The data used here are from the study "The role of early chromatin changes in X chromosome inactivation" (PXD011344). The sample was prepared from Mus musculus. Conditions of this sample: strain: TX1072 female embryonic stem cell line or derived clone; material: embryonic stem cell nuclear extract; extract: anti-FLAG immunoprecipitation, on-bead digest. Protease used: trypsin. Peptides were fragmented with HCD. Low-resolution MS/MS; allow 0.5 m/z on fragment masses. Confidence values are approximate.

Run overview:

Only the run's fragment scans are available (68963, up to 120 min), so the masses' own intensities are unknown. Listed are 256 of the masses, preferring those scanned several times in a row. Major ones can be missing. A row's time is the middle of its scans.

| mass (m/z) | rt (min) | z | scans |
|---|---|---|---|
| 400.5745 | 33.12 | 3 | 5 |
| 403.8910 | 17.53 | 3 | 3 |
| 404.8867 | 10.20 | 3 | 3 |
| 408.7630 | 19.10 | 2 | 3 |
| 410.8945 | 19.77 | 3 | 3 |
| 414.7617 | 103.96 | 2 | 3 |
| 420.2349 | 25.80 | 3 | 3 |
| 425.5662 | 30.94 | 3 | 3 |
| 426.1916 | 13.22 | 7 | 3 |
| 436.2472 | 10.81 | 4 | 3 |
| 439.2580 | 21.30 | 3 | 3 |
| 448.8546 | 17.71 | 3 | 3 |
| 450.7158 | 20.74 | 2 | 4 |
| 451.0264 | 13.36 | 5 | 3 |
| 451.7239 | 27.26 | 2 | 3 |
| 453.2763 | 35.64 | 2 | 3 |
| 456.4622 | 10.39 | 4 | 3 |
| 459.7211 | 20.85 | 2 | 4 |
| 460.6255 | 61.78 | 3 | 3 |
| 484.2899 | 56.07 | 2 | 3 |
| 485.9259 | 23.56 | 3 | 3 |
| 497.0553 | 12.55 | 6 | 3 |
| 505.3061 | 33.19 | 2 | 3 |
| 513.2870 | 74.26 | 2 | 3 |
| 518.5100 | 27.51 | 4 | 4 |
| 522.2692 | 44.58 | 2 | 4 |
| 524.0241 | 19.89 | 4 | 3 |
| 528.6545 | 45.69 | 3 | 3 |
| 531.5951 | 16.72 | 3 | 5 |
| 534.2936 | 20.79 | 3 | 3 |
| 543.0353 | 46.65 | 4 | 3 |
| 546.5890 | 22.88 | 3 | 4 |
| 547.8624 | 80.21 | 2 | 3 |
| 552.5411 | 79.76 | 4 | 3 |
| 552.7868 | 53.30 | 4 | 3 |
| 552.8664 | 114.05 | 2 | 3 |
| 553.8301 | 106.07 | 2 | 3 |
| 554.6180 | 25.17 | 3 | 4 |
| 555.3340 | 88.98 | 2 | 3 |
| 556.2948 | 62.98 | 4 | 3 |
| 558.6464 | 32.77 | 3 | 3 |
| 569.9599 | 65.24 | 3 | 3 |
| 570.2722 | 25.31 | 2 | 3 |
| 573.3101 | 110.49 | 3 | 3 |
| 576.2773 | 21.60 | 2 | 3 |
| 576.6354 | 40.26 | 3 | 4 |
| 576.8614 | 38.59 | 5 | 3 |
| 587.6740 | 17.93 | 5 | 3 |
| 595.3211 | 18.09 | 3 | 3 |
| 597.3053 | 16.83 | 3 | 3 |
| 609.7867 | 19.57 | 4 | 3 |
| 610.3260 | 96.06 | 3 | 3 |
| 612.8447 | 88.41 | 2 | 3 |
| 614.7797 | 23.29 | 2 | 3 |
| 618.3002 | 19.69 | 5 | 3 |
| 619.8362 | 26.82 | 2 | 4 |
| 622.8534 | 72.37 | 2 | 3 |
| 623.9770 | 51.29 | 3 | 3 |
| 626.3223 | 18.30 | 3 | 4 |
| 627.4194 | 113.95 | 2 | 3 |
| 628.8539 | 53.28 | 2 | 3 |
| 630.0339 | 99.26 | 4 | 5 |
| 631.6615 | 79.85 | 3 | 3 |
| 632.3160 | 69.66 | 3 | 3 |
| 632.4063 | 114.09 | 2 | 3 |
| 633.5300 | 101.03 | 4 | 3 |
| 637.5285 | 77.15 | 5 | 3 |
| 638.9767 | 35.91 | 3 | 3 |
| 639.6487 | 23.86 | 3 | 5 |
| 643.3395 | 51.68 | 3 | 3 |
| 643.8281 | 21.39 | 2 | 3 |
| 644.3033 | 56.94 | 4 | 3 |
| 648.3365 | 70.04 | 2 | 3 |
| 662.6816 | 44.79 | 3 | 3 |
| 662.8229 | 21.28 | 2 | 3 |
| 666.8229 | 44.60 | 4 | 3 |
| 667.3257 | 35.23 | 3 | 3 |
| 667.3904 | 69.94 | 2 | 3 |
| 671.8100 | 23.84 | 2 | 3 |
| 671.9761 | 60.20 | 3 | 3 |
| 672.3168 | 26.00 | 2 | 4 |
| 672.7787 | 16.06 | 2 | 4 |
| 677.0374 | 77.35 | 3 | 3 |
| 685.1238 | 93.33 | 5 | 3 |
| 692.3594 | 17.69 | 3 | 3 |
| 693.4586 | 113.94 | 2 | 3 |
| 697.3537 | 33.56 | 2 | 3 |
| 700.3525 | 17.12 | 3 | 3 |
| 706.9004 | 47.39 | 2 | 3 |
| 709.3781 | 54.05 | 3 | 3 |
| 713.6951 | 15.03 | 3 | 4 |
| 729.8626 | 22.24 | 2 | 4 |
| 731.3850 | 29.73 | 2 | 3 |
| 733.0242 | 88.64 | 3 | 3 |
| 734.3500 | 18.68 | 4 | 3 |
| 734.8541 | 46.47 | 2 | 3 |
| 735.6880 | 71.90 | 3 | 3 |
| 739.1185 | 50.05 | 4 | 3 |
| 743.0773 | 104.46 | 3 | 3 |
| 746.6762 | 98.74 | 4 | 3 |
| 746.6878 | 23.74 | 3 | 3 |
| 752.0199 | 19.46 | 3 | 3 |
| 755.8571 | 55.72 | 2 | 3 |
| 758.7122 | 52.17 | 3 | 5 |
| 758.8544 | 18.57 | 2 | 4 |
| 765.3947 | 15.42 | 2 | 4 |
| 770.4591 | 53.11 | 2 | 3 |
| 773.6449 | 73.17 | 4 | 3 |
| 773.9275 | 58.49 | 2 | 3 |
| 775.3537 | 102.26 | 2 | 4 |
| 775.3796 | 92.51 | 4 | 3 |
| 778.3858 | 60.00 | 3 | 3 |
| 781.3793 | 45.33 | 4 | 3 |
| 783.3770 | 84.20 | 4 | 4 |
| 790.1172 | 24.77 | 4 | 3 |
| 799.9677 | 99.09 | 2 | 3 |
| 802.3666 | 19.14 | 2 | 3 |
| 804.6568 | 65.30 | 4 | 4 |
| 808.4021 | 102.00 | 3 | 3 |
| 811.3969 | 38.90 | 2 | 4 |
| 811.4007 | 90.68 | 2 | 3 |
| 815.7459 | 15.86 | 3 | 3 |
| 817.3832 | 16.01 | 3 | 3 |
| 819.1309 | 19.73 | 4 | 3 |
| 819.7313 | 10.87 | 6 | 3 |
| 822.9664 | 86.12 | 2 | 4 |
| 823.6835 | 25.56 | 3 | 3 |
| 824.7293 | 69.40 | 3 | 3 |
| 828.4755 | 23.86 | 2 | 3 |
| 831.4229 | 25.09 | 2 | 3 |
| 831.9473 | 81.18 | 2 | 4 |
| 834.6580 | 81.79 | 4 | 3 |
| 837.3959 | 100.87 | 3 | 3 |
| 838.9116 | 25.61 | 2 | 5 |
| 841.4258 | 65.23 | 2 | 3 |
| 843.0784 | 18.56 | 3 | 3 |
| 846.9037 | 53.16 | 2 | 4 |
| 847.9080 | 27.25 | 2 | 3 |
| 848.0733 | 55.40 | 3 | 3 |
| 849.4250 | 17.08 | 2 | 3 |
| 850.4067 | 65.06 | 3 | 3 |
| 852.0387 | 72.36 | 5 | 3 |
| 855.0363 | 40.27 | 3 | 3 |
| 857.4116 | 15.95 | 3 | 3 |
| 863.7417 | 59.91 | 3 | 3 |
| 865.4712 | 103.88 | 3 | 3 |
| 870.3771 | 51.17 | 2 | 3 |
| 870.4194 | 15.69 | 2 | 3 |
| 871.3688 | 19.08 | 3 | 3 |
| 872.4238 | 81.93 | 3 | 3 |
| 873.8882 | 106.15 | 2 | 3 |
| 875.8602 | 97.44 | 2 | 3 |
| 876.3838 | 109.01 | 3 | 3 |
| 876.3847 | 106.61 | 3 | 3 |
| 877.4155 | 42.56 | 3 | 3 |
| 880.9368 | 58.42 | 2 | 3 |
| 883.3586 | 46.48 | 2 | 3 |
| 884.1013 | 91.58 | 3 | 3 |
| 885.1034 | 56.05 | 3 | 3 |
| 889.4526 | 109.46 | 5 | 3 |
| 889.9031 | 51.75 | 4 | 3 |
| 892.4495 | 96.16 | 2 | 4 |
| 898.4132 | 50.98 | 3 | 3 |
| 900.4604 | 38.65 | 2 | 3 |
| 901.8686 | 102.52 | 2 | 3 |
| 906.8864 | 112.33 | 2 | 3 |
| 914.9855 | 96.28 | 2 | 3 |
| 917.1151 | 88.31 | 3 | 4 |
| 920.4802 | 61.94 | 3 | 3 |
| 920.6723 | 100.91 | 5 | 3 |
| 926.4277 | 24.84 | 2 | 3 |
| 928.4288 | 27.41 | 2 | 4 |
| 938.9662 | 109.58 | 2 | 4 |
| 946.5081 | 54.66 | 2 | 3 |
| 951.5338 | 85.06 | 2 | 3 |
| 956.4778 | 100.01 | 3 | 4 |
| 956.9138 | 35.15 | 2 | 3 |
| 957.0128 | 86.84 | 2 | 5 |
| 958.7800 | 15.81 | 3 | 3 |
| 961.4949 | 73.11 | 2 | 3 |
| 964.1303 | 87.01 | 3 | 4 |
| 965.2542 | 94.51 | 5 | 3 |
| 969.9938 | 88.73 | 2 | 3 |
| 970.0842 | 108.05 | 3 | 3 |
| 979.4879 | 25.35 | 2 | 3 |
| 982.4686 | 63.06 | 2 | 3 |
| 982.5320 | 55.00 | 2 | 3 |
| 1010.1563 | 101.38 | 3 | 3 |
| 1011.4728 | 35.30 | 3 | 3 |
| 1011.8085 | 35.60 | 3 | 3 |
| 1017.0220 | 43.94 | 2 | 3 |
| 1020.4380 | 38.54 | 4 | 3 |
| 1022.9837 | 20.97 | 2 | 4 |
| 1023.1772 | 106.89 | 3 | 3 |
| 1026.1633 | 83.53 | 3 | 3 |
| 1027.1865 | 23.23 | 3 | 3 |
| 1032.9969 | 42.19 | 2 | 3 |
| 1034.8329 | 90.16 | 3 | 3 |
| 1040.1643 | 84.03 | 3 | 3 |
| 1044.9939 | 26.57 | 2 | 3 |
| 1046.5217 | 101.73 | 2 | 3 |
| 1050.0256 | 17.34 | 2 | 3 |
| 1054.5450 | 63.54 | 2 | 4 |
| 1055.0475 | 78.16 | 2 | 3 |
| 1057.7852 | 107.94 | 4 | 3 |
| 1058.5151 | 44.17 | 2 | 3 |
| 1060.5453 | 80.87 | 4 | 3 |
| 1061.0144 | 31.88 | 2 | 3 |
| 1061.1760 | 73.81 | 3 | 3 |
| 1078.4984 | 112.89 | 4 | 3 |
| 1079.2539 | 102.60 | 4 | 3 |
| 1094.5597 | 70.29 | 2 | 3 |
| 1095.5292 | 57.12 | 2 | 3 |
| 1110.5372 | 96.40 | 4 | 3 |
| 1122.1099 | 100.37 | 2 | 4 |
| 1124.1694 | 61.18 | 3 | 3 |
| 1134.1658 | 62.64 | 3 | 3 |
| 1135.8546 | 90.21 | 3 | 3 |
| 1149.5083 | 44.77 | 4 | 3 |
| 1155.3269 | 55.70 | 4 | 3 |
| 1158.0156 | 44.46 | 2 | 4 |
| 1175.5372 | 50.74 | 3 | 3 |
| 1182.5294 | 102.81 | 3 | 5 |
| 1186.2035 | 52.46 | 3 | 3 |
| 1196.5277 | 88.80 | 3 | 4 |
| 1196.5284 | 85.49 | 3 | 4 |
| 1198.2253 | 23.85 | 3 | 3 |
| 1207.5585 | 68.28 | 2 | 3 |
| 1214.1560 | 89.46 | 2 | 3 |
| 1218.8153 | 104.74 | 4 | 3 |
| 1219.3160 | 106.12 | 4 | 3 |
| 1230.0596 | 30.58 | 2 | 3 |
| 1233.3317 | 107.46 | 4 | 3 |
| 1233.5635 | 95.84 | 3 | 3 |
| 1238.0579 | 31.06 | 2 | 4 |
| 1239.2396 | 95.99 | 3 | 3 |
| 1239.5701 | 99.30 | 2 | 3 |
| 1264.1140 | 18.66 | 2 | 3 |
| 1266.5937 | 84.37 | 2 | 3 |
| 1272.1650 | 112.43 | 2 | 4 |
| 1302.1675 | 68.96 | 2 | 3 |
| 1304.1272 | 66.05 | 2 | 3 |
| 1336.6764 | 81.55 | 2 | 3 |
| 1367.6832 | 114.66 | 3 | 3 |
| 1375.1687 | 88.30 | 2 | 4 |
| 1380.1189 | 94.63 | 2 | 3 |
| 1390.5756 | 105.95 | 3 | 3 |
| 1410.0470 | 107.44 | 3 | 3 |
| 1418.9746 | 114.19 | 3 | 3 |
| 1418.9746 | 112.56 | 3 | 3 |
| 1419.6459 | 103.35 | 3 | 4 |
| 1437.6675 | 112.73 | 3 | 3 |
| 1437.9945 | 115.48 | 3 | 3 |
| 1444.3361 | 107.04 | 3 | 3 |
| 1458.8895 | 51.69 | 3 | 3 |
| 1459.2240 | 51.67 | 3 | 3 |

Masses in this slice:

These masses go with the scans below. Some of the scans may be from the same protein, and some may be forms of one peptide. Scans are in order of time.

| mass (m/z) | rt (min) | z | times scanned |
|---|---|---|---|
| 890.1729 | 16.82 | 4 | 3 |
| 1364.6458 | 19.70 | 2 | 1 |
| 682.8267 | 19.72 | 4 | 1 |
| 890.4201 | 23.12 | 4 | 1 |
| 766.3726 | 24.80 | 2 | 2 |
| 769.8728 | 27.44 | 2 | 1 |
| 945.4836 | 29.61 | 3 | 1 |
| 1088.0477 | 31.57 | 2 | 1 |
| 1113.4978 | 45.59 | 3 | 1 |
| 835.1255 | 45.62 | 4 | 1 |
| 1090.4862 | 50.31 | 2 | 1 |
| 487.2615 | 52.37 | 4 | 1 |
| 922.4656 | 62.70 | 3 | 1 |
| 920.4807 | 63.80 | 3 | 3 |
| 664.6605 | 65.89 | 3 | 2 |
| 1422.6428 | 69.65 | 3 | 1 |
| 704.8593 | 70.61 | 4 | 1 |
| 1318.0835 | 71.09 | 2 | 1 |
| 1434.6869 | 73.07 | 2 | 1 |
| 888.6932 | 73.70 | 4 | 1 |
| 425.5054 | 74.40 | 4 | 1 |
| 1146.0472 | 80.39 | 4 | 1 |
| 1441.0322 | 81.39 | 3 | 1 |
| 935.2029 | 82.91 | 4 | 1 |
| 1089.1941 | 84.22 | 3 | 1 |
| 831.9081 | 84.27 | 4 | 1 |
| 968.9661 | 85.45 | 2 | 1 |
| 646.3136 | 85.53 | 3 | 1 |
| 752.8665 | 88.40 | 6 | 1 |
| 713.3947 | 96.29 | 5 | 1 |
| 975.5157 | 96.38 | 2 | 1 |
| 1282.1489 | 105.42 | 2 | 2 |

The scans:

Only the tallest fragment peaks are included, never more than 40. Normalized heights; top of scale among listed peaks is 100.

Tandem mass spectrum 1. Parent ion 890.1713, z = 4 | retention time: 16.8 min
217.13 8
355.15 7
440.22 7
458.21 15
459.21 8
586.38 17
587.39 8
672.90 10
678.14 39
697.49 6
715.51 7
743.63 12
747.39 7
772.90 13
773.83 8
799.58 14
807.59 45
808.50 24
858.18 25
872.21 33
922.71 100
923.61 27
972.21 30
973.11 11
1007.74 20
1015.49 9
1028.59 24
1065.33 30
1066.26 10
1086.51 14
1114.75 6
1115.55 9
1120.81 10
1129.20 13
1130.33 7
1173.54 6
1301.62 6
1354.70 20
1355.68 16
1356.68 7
Interpreted peaks: y6 = 586.38, y11 = 1115.55, y14 +PAA = 1354.70, y14^2+ = 678.14, y15^2+ +M = 743.63, y17^2+ +GA = 807.59, y19^2+ +TE = 922.71, y20^2+ +V = 972.21, y21^2+ +A = 1007.74, y22^2+ +D = 1065.33, y23^2+ +Q = 1129.20, y34^3+ = 1114.75, b2 +SE = 217.13, b10 = 1015.49, b11 +A = 1086.51, b12 +S = 1173.54, b13 +Q = 1301.62, b14^2+ +Q = 715.51, b15^2+ +D = 772.90, b17^2+ +AV = 858.18, y7-NH3 = 697.49, b5-H2O = 458.21, y18^2+ or y27^3+ = 872.21, y14 13C = 1355.68
Top candidate: SEGTTPEKNAASQQDAVTEGAMPAATGKDQPPSTGK
Est. probability: 90%
Lower-ranked matches: none

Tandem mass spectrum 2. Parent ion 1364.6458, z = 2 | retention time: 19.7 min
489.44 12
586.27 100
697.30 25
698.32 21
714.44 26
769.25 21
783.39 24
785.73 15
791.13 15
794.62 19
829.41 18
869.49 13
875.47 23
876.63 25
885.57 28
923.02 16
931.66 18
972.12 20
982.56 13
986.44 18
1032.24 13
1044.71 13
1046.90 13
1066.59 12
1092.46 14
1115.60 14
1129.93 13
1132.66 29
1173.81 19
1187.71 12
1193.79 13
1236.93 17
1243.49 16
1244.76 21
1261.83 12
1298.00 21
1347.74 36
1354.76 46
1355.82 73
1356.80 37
Relative to scan 1, the neutral mass is about 829.38 Da lighter. Recurring here: that scan's y6, y14 and y20^2+.
Interpreted peaks: y5 = 489.44, y6 +P = 586.27, y7 +Q = 714.44, y8 +D = 829.41, y14 = 1354.76, y20^2+ = 972.12, y25^2+ = 1236.93, b9 = 885.57, b10 +T = 986.44, b13 +EGA = 1243.49, b8-NH3 = 769.25, b7-H2O or y7-NH3 = 697.30, y11 or b11 = 1115.60, precursor-H2O^2+ = 1355.82
Top candidate: NAASQQDAVTEGAMPAATGKDQPPSTGK
Est. probability: 90%
Lower-ranked matches: none

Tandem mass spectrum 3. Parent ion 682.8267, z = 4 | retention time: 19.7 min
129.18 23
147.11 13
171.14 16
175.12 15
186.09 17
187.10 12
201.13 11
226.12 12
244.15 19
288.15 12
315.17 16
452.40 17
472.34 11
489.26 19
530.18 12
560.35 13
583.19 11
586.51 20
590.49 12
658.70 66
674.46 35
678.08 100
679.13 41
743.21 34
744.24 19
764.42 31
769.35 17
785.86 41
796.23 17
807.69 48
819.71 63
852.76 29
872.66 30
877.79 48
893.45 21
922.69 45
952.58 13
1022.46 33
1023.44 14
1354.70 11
Same neutral mass as scan 2, in a different charge state and at about the same time. Shared peaks include that scan's y5, y6 and y14.
Interpreted peaks: y1 +K = 147.11, y5 = 489.26, y6 +P = 586.51, y14 = 1354.70, y14^2+ = 678.08, y14^3+ = 452.40, y15^2+ +M = 743.21, y19^2+ = 922.69, b2 +NA = 186.09, b5 +ASQ = 472.34, y3-NH3 = 288.15, b6-NH3 = 583.19, b8-NH3 = 769.35, y1-H2O or b3^2+ = 129.18, y17^2+ or b17^2+ = 807.69
Top candidate: NAASQQDAVTEGAMPAATGKDQPPSTGK
Est. probability: 90%
Lower-ranked matches: none

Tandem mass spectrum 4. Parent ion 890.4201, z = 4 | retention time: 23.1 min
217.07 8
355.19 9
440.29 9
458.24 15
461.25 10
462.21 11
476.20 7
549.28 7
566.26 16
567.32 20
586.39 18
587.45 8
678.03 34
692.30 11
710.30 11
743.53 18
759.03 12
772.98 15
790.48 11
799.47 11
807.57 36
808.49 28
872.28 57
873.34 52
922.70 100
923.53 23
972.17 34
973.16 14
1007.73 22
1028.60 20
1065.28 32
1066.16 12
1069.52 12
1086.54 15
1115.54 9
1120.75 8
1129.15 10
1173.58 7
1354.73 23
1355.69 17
Interpreted peaks: y6 = 586.39, y11 = 1115.54, y14 +PAA = 1354.73, y14^2+ = 678.03, y15^2+ +M = 743.53, y17^2+ +GA = 807.57, y19^2+ +TE = 922.70, y20^2+ +V = 972.17, y21^2+ +A = 1007.73, y22^2+ +D = 1065.28, y23^2+ +Q = 1129.15, b2 +SE = 217.07, b5 +GTT = 476.20, b11 = 1086.54, b12 +S = 1173.58, b15^2+ +QQD = 772.98, y11-H2O^2+ = 549.28, b5-H2O = 458.24, b11-NH3 = 1069.52, y18^2+ or y27^3+ = 872.28, y14 13C = 1355.69
Top candidate: SEGTTPEKNAASQQDAVTEGAMPAATGKDQPPSTGK isolated at M+1
Est. probability: 75%
Lower-ranked matches: SEGTTPEKNAASQ[+0.9840]QDAVTEGAMPAATGKDQPPSTGK (confidence 5%); something else (confidence 20%)

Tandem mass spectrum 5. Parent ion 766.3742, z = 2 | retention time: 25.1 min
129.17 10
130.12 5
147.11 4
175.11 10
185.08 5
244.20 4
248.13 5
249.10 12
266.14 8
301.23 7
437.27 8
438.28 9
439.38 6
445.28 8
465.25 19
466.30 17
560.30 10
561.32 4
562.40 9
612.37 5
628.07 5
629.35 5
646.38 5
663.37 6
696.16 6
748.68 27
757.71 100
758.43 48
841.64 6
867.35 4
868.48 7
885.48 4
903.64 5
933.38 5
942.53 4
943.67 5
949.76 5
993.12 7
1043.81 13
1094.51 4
Interpreted peaks: y1 +R = 175.11, y3 +RN = 445.28, y4 +D = 560.30, y7 +PLD = 885.48, b2 +QH = 266.14, y7-H2O = 867.35, y7-NH3 = 868.48, b2-H2O = 248.13, b2-NH3 = 249.10, b5-H2O = 629.35, precursor-H2O^2+ = 757.71, y4 13C = 561.32
Top candidate: QHFSFPLDDRNR
Est. probability: 90%
Lower-ranked matches: none

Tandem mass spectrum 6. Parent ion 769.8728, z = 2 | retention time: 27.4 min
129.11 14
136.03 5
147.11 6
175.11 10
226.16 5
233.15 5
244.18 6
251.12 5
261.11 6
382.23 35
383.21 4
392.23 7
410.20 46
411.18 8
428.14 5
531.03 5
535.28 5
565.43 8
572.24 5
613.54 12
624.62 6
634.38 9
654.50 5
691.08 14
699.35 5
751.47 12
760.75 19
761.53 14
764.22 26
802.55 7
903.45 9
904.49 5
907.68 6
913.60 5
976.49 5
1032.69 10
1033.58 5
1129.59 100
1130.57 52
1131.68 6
Interpreted peaks: y1 +R = 175.11, y5 = 535.28, y8 +GPL = 802.55, y9 +T = 903.45, y10 +E = 1032.69, y11 +P = 1129.59, y11^2+ = 565.43, y14^2+ +GGH = 691.08, b5 = 410.20, y2-NH3 = 261.11, b5-H2O = 392.23, a5 = 382.23, a11 = 976.49, precursor-H2O^2+ = 760.75, b5 13C = 411.18, y9 13C = 904.49, y11 13C = 1130.57
Top candidate: SAGGHPETGPLGSLCR
Est. probability: 99%
Lower-ranked matches: none

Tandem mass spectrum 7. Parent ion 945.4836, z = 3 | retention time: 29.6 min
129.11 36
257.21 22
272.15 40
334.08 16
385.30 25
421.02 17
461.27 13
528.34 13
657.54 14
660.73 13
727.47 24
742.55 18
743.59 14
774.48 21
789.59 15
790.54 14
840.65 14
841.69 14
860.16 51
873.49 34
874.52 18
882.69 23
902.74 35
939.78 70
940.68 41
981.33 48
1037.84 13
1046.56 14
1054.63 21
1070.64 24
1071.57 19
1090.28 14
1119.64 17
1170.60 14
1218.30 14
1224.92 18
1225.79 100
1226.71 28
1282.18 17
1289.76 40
Interpreted peaks: y2 +PR = 272.15, y4 +QK = 528.34, y6 +AQ = 727.47, y7 +L = 840.65, y7^2+ = 421.02, y9 +DD = 1070.64, y17^2+ = 981.33, y18^2+ +L = 1037.84, y21^2+ +PDY = 1224.92, y22^3+ +K = 860.16, y23^3+ +K = 902.74, b2 +KK = 257.21, b2^2+ = 129.11, b3 +K = 385.30, b7 = 873.49, b13^2+ = 789.59, b15^2+ +SV = 882.69, b7 13C = 874.52, y9 13C = 1071.57
Top candidate: KKKPDYLPYAEDESVDDLAQQKPR isolated at M+1
Est. probability: 40%
Lower-ranked matches: KKKPDYLPYAEDESVDDLAQ[+0.9840]QKPR (confidence 35%); something else (confidence 25%)
Either deamidation, or the instrument picked a heavier isotope.

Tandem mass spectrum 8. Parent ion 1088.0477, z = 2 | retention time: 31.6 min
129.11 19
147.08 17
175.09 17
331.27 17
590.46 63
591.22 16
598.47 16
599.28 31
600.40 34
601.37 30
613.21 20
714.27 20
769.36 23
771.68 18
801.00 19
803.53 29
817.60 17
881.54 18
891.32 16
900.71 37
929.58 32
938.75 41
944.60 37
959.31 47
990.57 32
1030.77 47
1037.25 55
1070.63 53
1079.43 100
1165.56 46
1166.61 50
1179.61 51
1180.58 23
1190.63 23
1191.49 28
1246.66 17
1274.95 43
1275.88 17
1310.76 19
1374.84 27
Interpreted peaks: y1 +K = 147.08, y3 +LA = 331.27, y7 = 803.53, y11 = 1246.66, y12 +Q = 1374.84, y15^2+ +ATS = 817.60, y16^2+ +Q = 881.54, y17^2+ +N = 938.75, y19^2+ +AL = 1030.77, b6 = 613.21, b7 +T = 714.27, b9 +SQ = 929.58, y1-H2O = 129.11, precursor-H2O^2+ = 1079.43
Top candidate: DALNQATSQVESKQNTELAK
Est. probability: 99%
Lower-ranked matches: none

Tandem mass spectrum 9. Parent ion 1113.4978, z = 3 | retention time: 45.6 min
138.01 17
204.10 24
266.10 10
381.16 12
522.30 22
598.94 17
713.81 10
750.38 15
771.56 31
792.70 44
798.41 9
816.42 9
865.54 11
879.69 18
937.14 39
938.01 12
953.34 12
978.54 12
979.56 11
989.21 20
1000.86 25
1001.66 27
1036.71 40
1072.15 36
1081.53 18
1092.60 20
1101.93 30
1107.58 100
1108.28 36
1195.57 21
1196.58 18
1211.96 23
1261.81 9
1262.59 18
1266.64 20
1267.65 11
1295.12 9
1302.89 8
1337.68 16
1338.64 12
Interpreted peaks: y4 = 522.30, y6 +LD = 750.38, y7 +D = 865.54, y8 +L = 978.54, y10 +NC = 1195.57, y11 +A = 1266.64, y12 +A = 1337.68, y23^2+ = 1261.81, b2 +HQ = 266.10, b3 +D = 381.16, b7 = 816.42, b8 +H = 953.34, b11^2+ +GAD = 598.94, b13^2+ +TE = 713.81, b14^2+ +D = 771.56, b17^2+ +SED = 937.14, b18^2+ +Q = 1000.86, b19^2+ +A = 1036.71, b20^2+ +A = 1072.15, b7-H2O = 798.41, y9 or b10 = 1081.53, y11 13C = 1267.65, y12 13C = 1338.64
Top candidate: HQDGHKLHGADTEDSEDQAANCLDLDFVTR isolated at M+1
Est. probability: 90%
Lower-ranked matches: none

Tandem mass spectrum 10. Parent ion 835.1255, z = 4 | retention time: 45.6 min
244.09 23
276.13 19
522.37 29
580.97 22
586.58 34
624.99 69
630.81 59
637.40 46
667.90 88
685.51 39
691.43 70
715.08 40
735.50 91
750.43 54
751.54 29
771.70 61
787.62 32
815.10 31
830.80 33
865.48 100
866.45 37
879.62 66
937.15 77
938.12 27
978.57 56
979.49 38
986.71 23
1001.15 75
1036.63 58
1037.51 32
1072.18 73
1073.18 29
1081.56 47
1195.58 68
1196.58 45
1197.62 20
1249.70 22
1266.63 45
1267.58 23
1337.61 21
Interpreted peaks: y2 +TR = 276.13, y4 +FV = 522.37, y5 +D = 637.40, y6 +L = 750.43, y7 +D = 865.48, y8 +L = 978.57, y10 +NC = 1195.58, y11 +A = 1266.63, y12 +A = 1337.61, y27^3+ = 986.71, b14^2+ = 771.70, b15^2+ +S = 815.10, b16^2+ +E = 879.62, b16^3+ = 586.58, b17^2+ +D = 937.15, b17^3+ = 624.99, b18^2+ +Q = 1001.15, b18^3+ = 667.90, b19^2+ +A = 1036.63, b19^3+ = 691.43, b20^2+ +A = 1072.18, b20^3+ = 715.08, b22^3+ +NC = 787.62, y11-NH3 = 1249.70, b16-H2O^3+ or b16-NH3^3+ = 580.97, y9 or b10 = 1081.56, precursor-H2O^4+ = 830.80, y6 13C = 751.54, y7 13C = 866.45, y8 13C = 979.49, y11 13C = 1267.58
Top candidate: HQDGHKLHGADTEDSEDQAANCLDLDFVTR
Est. probability: 99%
Lower-ranked matches: none

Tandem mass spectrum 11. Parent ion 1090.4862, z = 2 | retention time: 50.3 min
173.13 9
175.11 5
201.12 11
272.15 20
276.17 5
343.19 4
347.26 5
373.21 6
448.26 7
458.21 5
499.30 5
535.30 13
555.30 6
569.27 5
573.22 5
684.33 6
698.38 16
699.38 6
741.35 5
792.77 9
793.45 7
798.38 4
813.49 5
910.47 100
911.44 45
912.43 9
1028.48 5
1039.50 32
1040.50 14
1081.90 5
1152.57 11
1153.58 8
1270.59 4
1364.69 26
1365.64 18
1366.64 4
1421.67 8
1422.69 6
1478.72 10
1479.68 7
Interpreted peaks: y1 +R = 175.11, y2 +T = 276.17, y3 +A = 347.26, y4 +T = 448.26, y5 +S = 535.30, y6 +Y = 698.38, y7 +D = 813.49, y8 +P = 910.47, y9 +E = 1039.50, y10 +L = 1152.57, y12 +PD = 1364.69, y13 +G = 1421.67, y14 +G = 1478.72, b2 +SL = 201.12, b3 +A = 272.15, b4 +A = 343.19, b5 +D = 458.21, b6 +D = 573.22, b11 = 1028.48, b13 +LE = 1270.59, b6-H2O = 555.30, b7-H2O = 684.33, b8-H2O = 741.35, b9-H2O = 798.38, a2 = 173.13, y6 13C = 699.38, y8 13C = 911.44, y9 13C = 1040.50, y10 13C = 1153.58, y12 13C = 1365.64, y13 13C = 1422.69, y14 13C = 1479.68
Top candidate: SLAADDEGGPDLEPDYSTATR
Est. probability: 99%
Lower-ranked matches: none

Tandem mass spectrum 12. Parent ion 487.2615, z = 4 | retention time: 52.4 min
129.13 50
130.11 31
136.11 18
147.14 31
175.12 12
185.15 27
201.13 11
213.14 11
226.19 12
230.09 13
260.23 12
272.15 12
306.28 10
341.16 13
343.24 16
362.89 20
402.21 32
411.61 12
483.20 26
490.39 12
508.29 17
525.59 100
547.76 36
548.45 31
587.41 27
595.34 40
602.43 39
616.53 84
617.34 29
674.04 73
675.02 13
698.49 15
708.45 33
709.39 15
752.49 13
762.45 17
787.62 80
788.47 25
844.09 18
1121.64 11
Interpreted peaks: y1 +K = 147.14, y2 +I = 260.23, y5 +NDI = 602.43, b2 +DR = 272.15, b7^2+ = 490.39, b8^2+ +D = 547.76, b9^2+ +H = 616.53, b12^2+ +IND = 787.62, b12^3+ = 525.59, b13^2+ +I = 844.09, y1-H2O = 129.13, y6-NH3 = 698.49, Imm-Y = 136.11
Top candidate: DRLQYFRDHINDIIK
Est. probability: 99%
Lower-ranked matches: none

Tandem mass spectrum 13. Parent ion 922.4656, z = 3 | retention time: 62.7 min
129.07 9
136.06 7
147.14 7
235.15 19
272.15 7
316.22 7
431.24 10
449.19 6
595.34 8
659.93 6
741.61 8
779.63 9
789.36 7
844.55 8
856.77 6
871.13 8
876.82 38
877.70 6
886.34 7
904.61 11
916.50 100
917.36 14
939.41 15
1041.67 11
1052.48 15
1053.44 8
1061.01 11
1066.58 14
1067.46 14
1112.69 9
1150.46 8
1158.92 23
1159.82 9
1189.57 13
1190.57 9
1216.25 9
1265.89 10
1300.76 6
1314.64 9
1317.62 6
Interpreted peaks: y1 +K = 147.14, y8 = 939.41, y9 +L = 1052.48, y10 +H = 1189.57, y10^2+ = 595.34, y11 +Q = 1317.62, y19^2+ = 1061.01, y21^2+ +PV = 1158.92, y22^2+ +D = 1216.25, y23^2+ +V = 1265.89, y24^2+ +P = 1314.64, y24^3+ = 876.82, b2 +HP = 235.15, b4 +VD = 449.19, b8 = 844.55, b16^2+ = 856.77, y1-H2O = 129.07, b3-H2O = 316.22, b4-H2O = 431.24, b15-H2O^2+ = 779.63, b24-H2O^2+ = 1300.76, precursor-H2O^3+ = 916.50, Imm-Y = 136.06, y9 13C = 1053.44, y10 13C = 1190.57
Top candidate: HPVDPVKANAAAYLQHLCFENEGIK isolated at M+1
Est. probability: 60%
Lower-ranked matches: HPVDPVKANAAAYLQ[+0.9840]HLCFENEGIK (confidence 15%); HPVDPVKAN[+0.9840]AAAYLQHLCFENEGIK (confidence 10%); something else (confidence 15%)

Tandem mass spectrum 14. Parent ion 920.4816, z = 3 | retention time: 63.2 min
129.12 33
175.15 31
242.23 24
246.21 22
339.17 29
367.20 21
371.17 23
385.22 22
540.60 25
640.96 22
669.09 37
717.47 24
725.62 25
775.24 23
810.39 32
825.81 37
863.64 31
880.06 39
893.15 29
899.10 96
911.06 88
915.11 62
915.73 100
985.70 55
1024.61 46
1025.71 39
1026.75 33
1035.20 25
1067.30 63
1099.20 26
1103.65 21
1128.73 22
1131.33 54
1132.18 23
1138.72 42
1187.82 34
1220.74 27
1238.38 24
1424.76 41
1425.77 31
Interpreted peaks: y1 +R = 175.15, y2 +A = 246.21, y15^2+ = 775.24, y16^2+ +A = 810.39, y24^2+ = 1187.82, y25^2+ +T = 1238.38, b4 = 385.22, b4-H2O = 367.20
Top candidate: LGITVLAAILACASSCGDPTFPPNLSAR isolated at M+1
Est. probability: 30%
Lower-ranked matches: something else (confidence 70%)

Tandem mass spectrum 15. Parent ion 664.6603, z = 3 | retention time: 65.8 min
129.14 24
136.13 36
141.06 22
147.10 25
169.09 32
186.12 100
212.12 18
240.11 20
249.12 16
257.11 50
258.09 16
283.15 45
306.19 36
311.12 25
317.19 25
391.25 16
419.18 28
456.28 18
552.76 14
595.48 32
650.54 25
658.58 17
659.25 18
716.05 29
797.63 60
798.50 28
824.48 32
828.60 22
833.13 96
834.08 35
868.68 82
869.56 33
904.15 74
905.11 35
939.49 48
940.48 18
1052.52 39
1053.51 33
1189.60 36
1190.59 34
Interpreted peaks: y1 +K = 147.10, y3 +GI = 317.19, y7^2+ = 419.18, y8 +C = 939.49, y9 +L = 1052.52, y10 +H = 1189.60, y10^2+ = 595.48, y11^2+ +Q = 659.25, y12^2+ +L = 716.05, y13^2+ +Y = 797.63, y14^2+ +A = 833.13, y15^2+ +A = 868.68, y16^2+ +A = 904.15, b2 +AN = 186.12, b3 +A = 257.11, y1-H2O = 129.14, y11-H2O^2+ = 650.54, b2-NH3 = 169.09, b3-NH3 = 240.11, b4-NH3 = 311.12, Imm-Y = 136.13, y10 13C = 1190.59
Top candidate: ANAAAYLQHLCFENEGIK
Est. probability: 99%
Lower-ranked matches: none

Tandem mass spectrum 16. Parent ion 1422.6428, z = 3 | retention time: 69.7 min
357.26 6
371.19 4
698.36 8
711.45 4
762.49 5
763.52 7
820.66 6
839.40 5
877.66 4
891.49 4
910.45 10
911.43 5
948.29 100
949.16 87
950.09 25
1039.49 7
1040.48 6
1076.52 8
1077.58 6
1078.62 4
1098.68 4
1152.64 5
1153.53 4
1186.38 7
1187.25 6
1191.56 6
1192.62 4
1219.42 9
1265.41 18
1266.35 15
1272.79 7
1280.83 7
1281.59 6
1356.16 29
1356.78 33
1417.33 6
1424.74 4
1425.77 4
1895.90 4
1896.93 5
Interpreted peaks: y6 = 698.36, y10 = 1152.64, y23^2+ = 1219.42, b7 = 839.40, b12 = 1356.78, y8 or b8 = 910.45, y30^3+ or b30^3+ = 1076.52, y10 13C = 1153.53
Top candidate: SLPEHFQAEPYGLEDDTRSLAADDEGGPDLEPDYSTATR isolated at M+1
Est. probability: 35%
Lower-ranked matches: something else (confidence 65%)

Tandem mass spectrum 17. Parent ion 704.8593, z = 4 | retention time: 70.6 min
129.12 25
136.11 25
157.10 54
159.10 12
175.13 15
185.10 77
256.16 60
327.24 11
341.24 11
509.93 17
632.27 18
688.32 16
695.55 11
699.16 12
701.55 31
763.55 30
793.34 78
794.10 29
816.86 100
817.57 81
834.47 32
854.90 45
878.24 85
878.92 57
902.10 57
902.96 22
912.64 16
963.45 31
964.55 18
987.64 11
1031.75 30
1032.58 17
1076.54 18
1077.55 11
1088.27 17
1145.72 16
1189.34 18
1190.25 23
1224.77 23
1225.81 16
Interpreted peaks: y1 +R = 175.13, y5 = 632.27, y6 +M = 763.55, y7 +A = 834.47, y8 +E = 963.45, y9 +I = 1076.54, y17^2+ = 1031.75, y17^3+ = 688.32, y18^2+ +I = 1088.27, y19^2+ +D = 1145.72, y20^2+ +S = 1189.34, y20^3+ = 793.34, y21^2+ +A = 1224.77, y21^3+ = 816.86, y22^3+ +L = 854.90, y23^3+ +A = 878.24, y24^3+ +A = 902.10, b2 +LA = 185.10, b3 +A = 256.16, a4 = 341.24, a2 or y1-H2O = 157.10, y8 13C = 964.55, y9 13C = 1077.55
Top candidate: LAALASDISEDRLQEKIEAMAEQER
Est. probability: 99%
Lower-ranked matches: none

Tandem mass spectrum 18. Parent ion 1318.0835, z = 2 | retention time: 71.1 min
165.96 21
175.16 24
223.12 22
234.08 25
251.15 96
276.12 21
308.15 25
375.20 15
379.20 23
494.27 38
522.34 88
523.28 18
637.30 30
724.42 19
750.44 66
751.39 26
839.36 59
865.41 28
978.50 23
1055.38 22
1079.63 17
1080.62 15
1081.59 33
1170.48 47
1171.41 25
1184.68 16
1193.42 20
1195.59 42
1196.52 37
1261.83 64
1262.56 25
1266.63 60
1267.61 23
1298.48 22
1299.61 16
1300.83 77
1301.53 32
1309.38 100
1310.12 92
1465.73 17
Against scan 10, this peptide measures about 702.32 Da lighter. Recurring here: scan 10's y2, y4, y5, y6, y7, y8, y10 and y11.
Interpreted peaks: y1 +R = 175.16, y2 +T = 276.12, y3 +V = 375.20, y4 +F = 522.34, y5 +D = 637.30, y6 +L = 750.44, y7 +D = 865.41, y8 +L = 978.50, y9 +C = 1081.59, y10 +N = 1195.59, y11 +A = 1266.63, y13 +QA = 1465.73, y22^2+ = 1193.42, y23^2+ +H = 1261.83, b2 +LH = 251.15, b3 +G = 308.15, b4 +A = 379.20, b5 +D = 494.27, b7 +TE = 724.42, b8 +D = 839.36, b10 +SE = 1055.38, b11 +D = 1170.48, b12 +Q = 1298.48, a2 = 223.12, precursor-H2O^2+ = 1309.38, y4 13C = 523.28, y6 13C = 751.39, b11 13C = 1171.41, y10 13C = 1196.52, y11 13C = 1267.61, b12 13C = 1299.61
Top candidate: LHGADTEDSEDQAANCLDLDFVTR
Est. probability: 99%
Lower-ranked matches: none

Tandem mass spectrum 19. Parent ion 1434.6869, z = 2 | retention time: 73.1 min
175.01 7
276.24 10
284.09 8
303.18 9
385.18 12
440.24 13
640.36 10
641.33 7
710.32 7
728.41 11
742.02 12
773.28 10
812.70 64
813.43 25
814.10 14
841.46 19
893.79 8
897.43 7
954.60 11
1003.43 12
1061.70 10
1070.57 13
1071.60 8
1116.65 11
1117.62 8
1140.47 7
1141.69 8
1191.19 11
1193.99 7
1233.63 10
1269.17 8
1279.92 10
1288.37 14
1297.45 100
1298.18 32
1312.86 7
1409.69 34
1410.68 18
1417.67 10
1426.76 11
Interpreted peaks: y1 +R = 175.01, y2 +Q = 303.18, y3 +H = 440.24, y5 +AE = 640.36, y7 +QE = 897.43, y9 +NE = 1140.47, y11 +AT = 1312.86, y12 +P = 1409.69, y23^2+ = 1297.45, b2 +FQ = 276.24, b7 = 773.28, b9 +TE = 1003.43, b10 +I = 1116.65, y23-H2O^2+ = 1288.37, b10 13C = 1117.62, y12 13C = 1410.68
Top candidate: FQPGETLTEILETPATNEQEAEHQR
Est. probability: 99%
Lower-ranked matches: none

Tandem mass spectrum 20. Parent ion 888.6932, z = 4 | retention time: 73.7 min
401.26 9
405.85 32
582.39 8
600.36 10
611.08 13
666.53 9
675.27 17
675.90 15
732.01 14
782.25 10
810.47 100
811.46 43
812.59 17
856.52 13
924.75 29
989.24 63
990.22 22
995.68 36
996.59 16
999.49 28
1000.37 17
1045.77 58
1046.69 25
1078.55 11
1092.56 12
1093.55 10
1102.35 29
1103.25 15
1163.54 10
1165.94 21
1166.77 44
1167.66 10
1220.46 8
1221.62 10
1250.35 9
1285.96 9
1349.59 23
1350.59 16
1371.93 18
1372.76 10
Interpreted peaks: y3 +PER = 401.26, y5 +AQ = 600.36, y7 +PL = 810.47, y7^2+ = 405.85, y12 = 1221.62, y15^2+ +PPF = 782.25, y17^2+ +ER = 924.75, y18^2+ +E = 989.24, y19^2+ +I = 1045.77, y20^2+ +L = 1102.35, y21^2+ +E = 1166.77, b11 = 1163.54, b12 +G = 1220.46, b13 +E = 1349.59, b13^2+ = 675.27, b14^2+ +L = 732.01, b18^2+ = 995.68, b21^2+ +PPF = 1165.94, b23^2+ +PA = 1250.35, b24^2+ +A = 1285.96, b26^2+ +TA = 1371.93, b11^2+ or y5-H2O = 582.39, b10 or b20^2+ = 1092.56, y7 13C = 811.46, b13 13C = 1350.59
Top candidate: ARAFEDTADDAGELIEERPPFPAATAPLAQPER
Est. probability: 90%
Lower-ranked matches: none

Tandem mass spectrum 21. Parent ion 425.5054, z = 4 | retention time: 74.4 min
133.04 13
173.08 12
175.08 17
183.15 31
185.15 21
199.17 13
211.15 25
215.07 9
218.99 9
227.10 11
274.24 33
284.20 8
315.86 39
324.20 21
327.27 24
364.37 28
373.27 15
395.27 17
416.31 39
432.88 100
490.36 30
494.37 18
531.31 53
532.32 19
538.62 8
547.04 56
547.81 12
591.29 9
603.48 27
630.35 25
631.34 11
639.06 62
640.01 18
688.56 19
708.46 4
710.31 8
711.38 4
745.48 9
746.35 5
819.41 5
Interpreted peaks: y1 +R = 175.08, y2 +V = 274.24, y5 +RAE = 630.35, y5^2+ = 315.86, y6^2+ +P = 364.37, y7^2+ +H = 432.88, y8^2+ +D = 490.36, y8^3+ = 327.27, y9^2+ +L = 547.04, y10^2+ +L = 603.48, y11^2+ +A = 639.06, y12^2+ +V = 688.56, b2 +PL = 211.15, b3 +L = 324.20, b5 +VA = 494.37, a2 = 183.15, a4 = 395.27, y5 13C = 631.34
Top candidate: PLLVALLDHPRAEVR
Est. probability: 99%
Lower-ranked matches: none

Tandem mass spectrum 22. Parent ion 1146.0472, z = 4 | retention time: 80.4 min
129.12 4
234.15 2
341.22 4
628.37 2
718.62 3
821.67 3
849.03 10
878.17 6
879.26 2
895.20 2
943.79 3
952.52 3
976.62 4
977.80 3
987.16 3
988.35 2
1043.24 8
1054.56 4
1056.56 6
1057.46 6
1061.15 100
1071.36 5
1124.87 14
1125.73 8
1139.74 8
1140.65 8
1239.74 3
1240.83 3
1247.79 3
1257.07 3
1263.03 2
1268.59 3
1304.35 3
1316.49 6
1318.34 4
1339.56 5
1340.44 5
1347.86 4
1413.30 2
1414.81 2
Interpreted peaks: nothing assigned
Top candidate: no peptide assigned

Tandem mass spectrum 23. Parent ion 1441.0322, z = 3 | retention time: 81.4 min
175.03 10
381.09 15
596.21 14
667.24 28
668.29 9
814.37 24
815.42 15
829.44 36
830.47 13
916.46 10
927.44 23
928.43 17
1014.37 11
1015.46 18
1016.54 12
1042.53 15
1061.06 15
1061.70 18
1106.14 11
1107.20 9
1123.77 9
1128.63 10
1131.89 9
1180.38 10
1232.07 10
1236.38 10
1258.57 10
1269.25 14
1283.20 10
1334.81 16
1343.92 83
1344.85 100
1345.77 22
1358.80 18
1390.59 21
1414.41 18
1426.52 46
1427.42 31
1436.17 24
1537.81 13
Interpreted peaks: nothing assigned
Top candidate: no peptide assigned

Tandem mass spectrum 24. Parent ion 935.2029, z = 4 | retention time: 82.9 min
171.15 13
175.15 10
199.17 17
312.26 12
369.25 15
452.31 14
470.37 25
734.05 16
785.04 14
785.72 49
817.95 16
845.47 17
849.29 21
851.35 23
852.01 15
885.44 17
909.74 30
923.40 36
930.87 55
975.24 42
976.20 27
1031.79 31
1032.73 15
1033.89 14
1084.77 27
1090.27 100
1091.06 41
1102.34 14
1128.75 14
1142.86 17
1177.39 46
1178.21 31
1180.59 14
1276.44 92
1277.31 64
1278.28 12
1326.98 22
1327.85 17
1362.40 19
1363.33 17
Interpreted peaks: y1 +R = 175.15, y14^2+ = 909.74, y15^2+ +M = 975.24, y17^3+ +HI = 734.05, y18^2+ +G = 1128.75, y19^2+ +P = 1177.39, y21^2+ +PT = 1276.44, y21^3+ = 851.35, y22^2+ +T = 1326.98, y23^2+ +A = 1362.40, y28^3+ = 1090.27, y30^3+ +GT = 1142.86, y31^3+ +I = 1180.59, b2 +TP = 199.17, b3 +I = 312.26, b4 +G = 369.25, b5 +T = 470.37, a2 = 171.15, b5-H2O or y6^2+ = 452.31, y16^2+ or y7 = 1031.79, precursor-H2O^4+ = 930.87
Top candidate: TPIGTPAMNMATPTPGHIMSMTPEQLQAWRWER isolated at M+1
Est. probability: 80%
Lower-ranked matches: TPIGTPAMNMATPTPGHIMSMTPEQLQ[+0.9840]AWRWER (confidence 5%); something else (confidence 15%)
Either deamidation, or the instrument picked a heavier isotope.

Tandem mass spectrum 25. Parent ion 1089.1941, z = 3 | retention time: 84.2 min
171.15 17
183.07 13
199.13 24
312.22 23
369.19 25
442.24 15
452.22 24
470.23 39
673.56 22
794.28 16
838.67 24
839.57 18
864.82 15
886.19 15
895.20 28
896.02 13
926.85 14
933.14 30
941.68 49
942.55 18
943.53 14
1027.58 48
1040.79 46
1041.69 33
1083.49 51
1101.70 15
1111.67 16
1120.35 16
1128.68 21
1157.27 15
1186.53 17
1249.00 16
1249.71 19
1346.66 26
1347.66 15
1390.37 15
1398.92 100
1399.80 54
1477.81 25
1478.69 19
Interpreted peaks: y8 = 1027.58, y9 +T = 1128.68, y11 +SM = 1346.66, y16^2+ = 941.68, y18^2+ +PT = 1040.79, y22^2+ = 1249.00, y25^2+ +PAM = 1398.92, y25^3+ = 933.14, b2 +TP = 199.13, b3 +I = 312.22, b4 +G = 369.19, b5 +T = 470.23, b12 = 1186.53, b17^2+ = 838.67, b18^2+ +I = 895.20, b22^2+ = 1120.35, b5-H2O = 452.22, b18-H2O^2+ = 886.19, a2 = 171.15, b9^2+ or a5 = 442.24, y12 or y27^2+ = 1477.81, precursor-H2O^3+ = 1083.49, y11 13C = 1347.66
Top candidate: TPIGTPAMNMATPTPGHIMSMTPEQLQAWR
Est. probability: 90%
Lower-ranked matches: none

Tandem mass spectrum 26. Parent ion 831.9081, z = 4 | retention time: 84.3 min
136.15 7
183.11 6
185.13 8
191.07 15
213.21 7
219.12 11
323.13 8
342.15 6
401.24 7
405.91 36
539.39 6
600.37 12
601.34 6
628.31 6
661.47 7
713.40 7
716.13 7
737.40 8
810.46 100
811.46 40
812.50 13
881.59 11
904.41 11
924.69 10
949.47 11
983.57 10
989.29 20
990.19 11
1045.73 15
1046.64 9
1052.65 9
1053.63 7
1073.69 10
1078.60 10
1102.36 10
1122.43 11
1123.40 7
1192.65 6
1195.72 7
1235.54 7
Relative to scan 20, the neutral mass is about 227.14 Da lighter. Recurring here: that scan's y3, y5, y7, y7^2+, y17^2+, y18^2+, y19^2+ and y20^2+. Shifted by that mass, divided by the ion's charge: that scan's b13 to 1122.43 (b11 here), b21^2+ to 1052.65 (b19^2+ here).
Interpreted peaks: y3 +PER = 401.24, y5 +AQ = 600.37, y6 +L = 713.40, y7 +P = 810.46, y7^2+ = 405.91, y8 +A = 881.59, y17^2+ = 924.69, y18^2+ +E = 989.29, y19^2+ +I = 1045.73, y20^2+ +L = 1102.36, b2 +AF = 219.12, b11 = 1122.43, b12 +L = 1235.54, b19^2+ = 1052.65, a2 = 191.07, y7 13C = 811.46, b11 13C = 1123.40
Top candidate: AFEDTADDAGELIEERPPFPAATAPLAQPER
Est. probability: 90%
Lower-ranked matches: none

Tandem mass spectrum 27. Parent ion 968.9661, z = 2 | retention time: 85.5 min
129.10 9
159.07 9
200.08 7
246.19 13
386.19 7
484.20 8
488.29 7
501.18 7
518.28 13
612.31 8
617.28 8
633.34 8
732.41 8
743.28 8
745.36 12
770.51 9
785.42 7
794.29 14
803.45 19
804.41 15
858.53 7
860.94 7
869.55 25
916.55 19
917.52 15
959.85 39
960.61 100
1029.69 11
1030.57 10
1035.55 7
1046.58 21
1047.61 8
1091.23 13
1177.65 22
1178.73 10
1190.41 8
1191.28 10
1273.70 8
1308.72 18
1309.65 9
Interpreted peaks: y2 +AR = 246.19, y4 +LE = 488.29, y5 +E = 617.28, y6 +K = 745.36, y7 +L = 858.53, y9 +ST = 1046.58, y10 +M = 1177.65, y11 +M = 1308.72, y14^2+ +WDQ = 869.55, b2 +QA = 200.08, b3 +W = 386.19, b4 +D = 501.18, b4-NH3 = 484.20, b5-NH3 = 612.31, b6-NH3 = 743.28, a6 = 732.41, precursor-H2O^2+ = 959.85, Imm-W = 159.07, y9 13C = 1047.61, y10 13C = 1178.73, y11 13C = 1309.65
Top candidate: QAWDQMMSTLKELEAR
Est. probability: 99%
Lower-ranked matches: none

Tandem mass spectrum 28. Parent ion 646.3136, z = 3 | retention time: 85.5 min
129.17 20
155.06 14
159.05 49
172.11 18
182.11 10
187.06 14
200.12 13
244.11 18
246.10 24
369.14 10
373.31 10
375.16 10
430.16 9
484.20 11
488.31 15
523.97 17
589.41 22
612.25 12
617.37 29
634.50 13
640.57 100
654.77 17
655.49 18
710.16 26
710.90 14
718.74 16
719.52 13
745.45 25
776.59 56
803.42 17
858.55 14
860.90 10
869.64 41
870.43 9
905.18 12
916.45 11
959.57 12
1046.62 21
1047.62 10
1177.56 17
The same neutral mass as scan 27, in a different charge state and at about the same time. Recurring here: scan 27's y2, y4, y5, y6, y7, y9, y10 and y14^2+.
Interpreted peaks: y2 +AR = 246.10, y3 +E = 375.16, y4 +L = 488.31, y5 +E = 617.37, y6 +K = 745.45, y6^2+ = 373.31, y7 +L = 858.55, y8 +T = 959.57, y9 +S = 1046.62, y9^2+ = 523.97, y10 +M = 1177.56, y10^2+ = 589.41, y11^2+ +M = 654.77, y12^2+ +Q = 718.74, y13^2+ +D = 776.59, y14^2+ +W = 869.64, y15^2+ +A = 905.18, b2 +QA = 200.12, b2-H2O = 182.11, b3-NH3 = 369.14, b4-NH3 = 484.20, b5-NH3 = 612.25, a2 = 172.11, precursor-H2O^3+ = 640.57, Imm-W = 159.05, y9 13C = 1047.62
Top candidate: QAWDQMMSTLKELEAR
Est. probability: 99%
Lower-ranked matches: none

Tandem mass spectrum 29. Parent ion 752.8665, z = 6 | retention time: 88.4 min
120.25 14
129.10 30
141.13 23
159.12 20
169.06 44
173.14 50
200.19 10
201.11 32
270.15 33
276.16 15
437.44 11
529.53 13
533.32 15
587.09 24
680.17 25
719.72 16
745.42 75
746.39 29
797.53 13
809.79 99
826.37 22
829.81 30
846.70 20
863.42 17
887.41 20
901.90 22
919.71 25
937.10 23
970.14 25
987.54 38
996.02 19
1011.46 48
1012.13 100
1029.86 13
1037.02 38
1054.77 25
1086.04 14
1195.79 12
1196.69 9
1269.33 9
Interpreted peaks: y2 +TR = 276.16, y4 +QE = 533.32, y6 +PD = 745.42, y7^2+ +K = 437.44, y9^2+ +IA = 529.53, y10^2+ +D = 587.09, y11^2+ +W = 680.17, y20^2+ = 1269.33, y20^3+ = 846.70, b2 +AE = 201.11, a2 = 173.14, a3 = 270.15, Imm-F = 120.25, Imm-W = 159.12, y6 13C = 746.39
Top candidate: AEPATPAEAAQSDRHSLLEHSREFLDFFWDIAKPDQETR isolated at M+1
Est. probability: 35%
Lower-ranked matches: something else (confidence 65%)

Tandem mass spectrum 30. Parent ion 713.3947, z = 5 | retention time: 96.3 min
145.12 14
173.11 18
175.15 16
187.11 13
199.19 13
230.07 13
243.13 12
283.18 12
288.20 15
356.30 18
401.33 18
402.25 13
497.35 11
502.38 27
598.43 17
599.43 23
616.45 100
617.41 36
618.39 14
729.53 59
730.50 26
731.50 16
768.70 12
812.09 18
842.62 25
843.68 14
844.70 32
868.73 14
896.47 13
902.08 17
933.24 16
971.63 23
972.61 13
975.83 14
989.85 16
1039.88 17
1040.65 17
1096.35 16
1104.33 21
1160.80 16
Interpreted peaks: y1 +R = 175.15, y2 +L = 288.20, y3 +L = 401.33, y4 +T = 502.38, y5 +N = 616.45, y6 +L = 729.53, y7 +L = 842.62, y8 +E = 971.63, b2 +AT = 173.11, y5-H2O = 598.43, b3-H2O = 283.18, b5-H2O = 497.35, b9-H2O = 896.47, a2 = 145.12, y5-NH3 or y10^2+ = 599.43, y5 13C = 617.41, y6 13C = 730.50, y7 13C = 843.68, y8 13C = 972.61
Top candidate: ATQTLQTLGEAQSKGEHQKELSILELLNTLLR
Est. probability: 90%
Lower-ranked matches: none

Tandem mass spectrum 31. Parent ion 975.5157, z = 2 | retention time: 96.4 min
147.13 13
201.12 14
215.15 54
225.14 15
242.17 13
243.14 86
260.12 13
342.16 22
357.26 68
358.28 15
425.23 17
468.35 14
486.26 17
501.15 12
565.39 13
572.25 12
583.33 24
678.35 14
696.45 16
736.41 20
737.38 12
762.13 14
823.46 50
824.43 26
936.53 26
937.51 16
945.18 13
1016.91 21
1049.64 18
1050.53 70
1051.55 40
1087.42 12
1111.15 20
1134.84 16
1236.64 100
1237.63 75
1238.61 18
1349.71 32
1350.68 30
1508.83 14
Interpreted peaks: y1 +K = 147.13, y2 +L = 260.12, y3 +P = 357.26, y4 +E = 486.26, y6 +SY = 736.41, y7 +S = 823.46, y8 +L = 936.53, y9 +N = 1050.53, y10 +W = 1236.64, y11 +L = 1349.71, b2 +EL = 243.14, b3 +V = 342.16, y2-H2O = 242.17, y4-H2O = 468.35, b2-H2O = 225.14, b4-H2O = 425.23, b6-H2O = 583.33, b7-H2O = 696.45, a2 = 215.15, y3 13C = 358.28, y7 13C = 824.43, y8 13C = 937.51, y9 13C = 1051.55, y10 13C = 1237.63, y11 13C = 1350.68
Top candidate: ELVTGTLWNLSSYEPLK
Est. probability: 99%
Lower-ranked matches: none

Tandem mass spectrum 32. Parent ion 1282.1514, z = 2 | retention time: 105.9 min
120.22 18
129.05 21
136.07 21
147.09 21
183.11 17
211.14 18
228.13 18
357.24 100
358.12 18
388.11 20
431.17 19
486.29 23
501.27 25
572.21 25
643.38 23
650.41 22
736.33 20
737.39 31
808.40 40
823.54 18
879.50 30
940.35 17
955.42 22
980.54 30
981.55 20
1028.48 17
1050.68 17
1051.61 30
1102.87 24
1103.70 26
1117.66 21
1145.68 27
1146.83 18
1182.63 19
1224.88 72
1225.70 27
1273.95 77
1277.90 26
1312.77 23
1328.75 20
Relative to scan 31, the neutral mass is about 613.27 Da heavier. Shared peaks include that scan's y1, y3, y4, y6, y7 and y9. Moved by the same mass: scan 31's b3 to 955.42 (b8 here).
Interpreted peaks: y1 +K = 147.09, y3 +PL = 357.24, y4 +E = 486.29, y6 +SY = 736.33, y7 +S = 823.54, y9 +NL = 1050.68, y21^2+ = 1224.88, b8 = 955.42, y1-H2O = 129.05, a9 = 1028.48, precursor-NH3^2+ = 1273.95, Imm-Y = 136.07, y3 13C = 358.12
Top candidate: DNEVRELVTGTLWNLSSYEPLK
Est. probability: 90%
Lower-ranked matches: none

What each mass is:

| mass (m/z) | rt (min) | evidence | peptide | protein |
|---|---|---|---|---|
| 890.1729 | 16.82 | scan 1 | SEGTTPEKNAASQQDAVTEGAMPAATGKDQPPSTGK | Mybbp1a |
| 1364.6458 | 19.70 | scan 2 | NAASQQDAVTEGAMPAATGKDQPPSTGK | Mybbp1a |
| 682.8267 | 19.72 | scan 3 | NAASQQDAVTEGAMPAATGKDQPPSTGK | Mybbp1a |
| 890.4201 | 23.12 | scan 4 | SEGTTPEKNAASQQDAVTEGAMPAATGKDQPPSTGK isolated at M+1 (uncertain) | Mybbp1a, if the peptide is right |
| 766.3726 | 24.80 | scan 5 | QHFSFPLDDRNR | Mybbp1a |
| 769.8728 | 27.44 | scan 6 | SAGGHPETGPLGSLCR | Pimreg |
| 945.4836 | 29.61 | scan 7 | KKKPDYLPYAEDESVDDLAQQKPR isolated at M+1 (only a guess) | Sart1, if the peptide is right |
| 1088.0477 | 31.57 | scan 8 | DALNQATSQVESKQNTELAK | Rrbp1 |
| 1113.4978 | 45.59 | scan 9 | HQDGHKLHGADTEDSEDQAANCLDLDFVTR isolated at M+1 | Mybbp1a |
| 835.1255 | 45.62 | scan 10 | HQDGHKLHGADTEDSEDQAANCLDLDFVTR | Mybbp1a |
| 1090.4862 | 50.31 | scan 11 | SLAADDEGGPDLEPDYSTATR | Arvcf |
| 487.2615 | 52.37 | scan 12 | DRLQYFRDHINDIIK | Iqgap1 |
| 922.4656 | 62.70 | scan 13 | HPVDPVKANAAAYLQHLCFENEGIK isolated at M+1 (modification uncertain) | Arvcf |
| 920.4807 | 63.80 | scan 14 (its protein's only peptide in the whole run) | LGITVLAAILACASSCGDPTFPPNLSAR isolated at M+1 (only a guess) | Ctrc, if the peptide is right (rests on one peptide) |
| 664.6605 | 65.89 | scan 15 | ANAAAYLQHLCFENEGIK | Arvcf |
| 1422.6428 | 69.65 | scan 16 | SLPEHFQAEPYGLEDDTRSLAADDEGGPDLEPDYSTATR isolated at M+1 (only a guess) | Arvcf, if the peptide is right |
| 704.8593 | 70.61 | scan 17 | LAALASDISEDRLQEKIEAMAEQER | Nup133 |
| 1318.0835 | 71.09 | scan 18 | LHGADTEDSEDQAANCLDLDFVTR | Mybbp1a |
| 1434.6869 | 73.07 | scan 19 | FQPGETLTEILETPATNEQEAEHQR | Iqgap1 |
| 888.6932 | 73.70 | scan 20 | ARAFEDTADDAGELIEERPPFPAATAPLAQPER | Arvcf |
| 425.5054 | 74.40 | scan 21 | PLLVALLDHPRAEVR | Arvcf |
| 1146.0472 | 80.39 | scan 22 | not assigned | - |
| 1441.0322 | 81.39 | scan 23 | not assigned | - |
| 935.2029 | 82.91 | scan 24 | TPIGTPAMNMATPTPGHIMSMTPEQLQAWRWER isolated at M+1 (uncertain) | Sf3b1 |
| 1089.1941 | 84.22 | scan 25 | TPIGTPAMNMATPTPGHIMSMTPEQLQAWR | Sf3b1 |
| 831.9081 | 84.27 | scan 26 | AFEDTADDAGELIEERPPFPAATAPLAQPER | Arvcf |
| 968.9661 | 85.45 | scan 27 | QAWDQMMSTLKELEAR | Mybbp1a |
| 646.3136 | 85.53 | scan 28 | QAWDQMMSTLKELEAR | Mybbp1a |
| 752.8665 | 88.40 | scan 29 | AEPATPAEAAQSDRHSLLEHSREFLDFFWDIAKPDQETR isolated at M+1 (only a guess) | Mybbp1a, if the peptide is right |
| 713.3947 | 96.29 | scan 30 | ATQTLQTLGEAQSKGEHQKELSILELLNTLLR | Mybbp1a |
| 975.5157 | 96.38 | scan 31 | ELVTGTLWNLSSYEPLK | Arvcf |
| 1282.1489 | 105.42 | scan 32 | DNEVRELVTGTLWNLSSYEPLK | Arvcf |

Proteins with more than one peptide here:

- Scans 1, 2, 3, 5, 9, 10, 18, 27, 28 and 30: 7 peptides of Myb-binding protein 1A (Mybbp1a, Q7TPV4). These scans cover residues 497-508, 569-584, 942-971, 1060-1091 and 1187-1222 of its 1344 residues. Scans 4 and 29 may belong here too.
- Scans 11, 13, 15, 20, 21, 26, 31 and 32: 8 peptides of Splicing regulator ARVCF (Arvcf, P98203). These scans cover residues 269-289, 300-332, 371-395, 405-419 and 459-480 of its 962 residues. Scan 16 may belong here too.
- Scans 12 and 19: 2 peptides of Ras GTPase-activating-like protein IQGAP1 (Iqgap1, Q9JKF1). These scans cover residues 827-841 and 1398-1422 of its 1657 residues.
- Scans 24 and 25: 2 peptides of Splicing factor 3B subunit 1 (Sf3b1, Q99NB9). These scans cover residues 358-390 of its 1304 residues.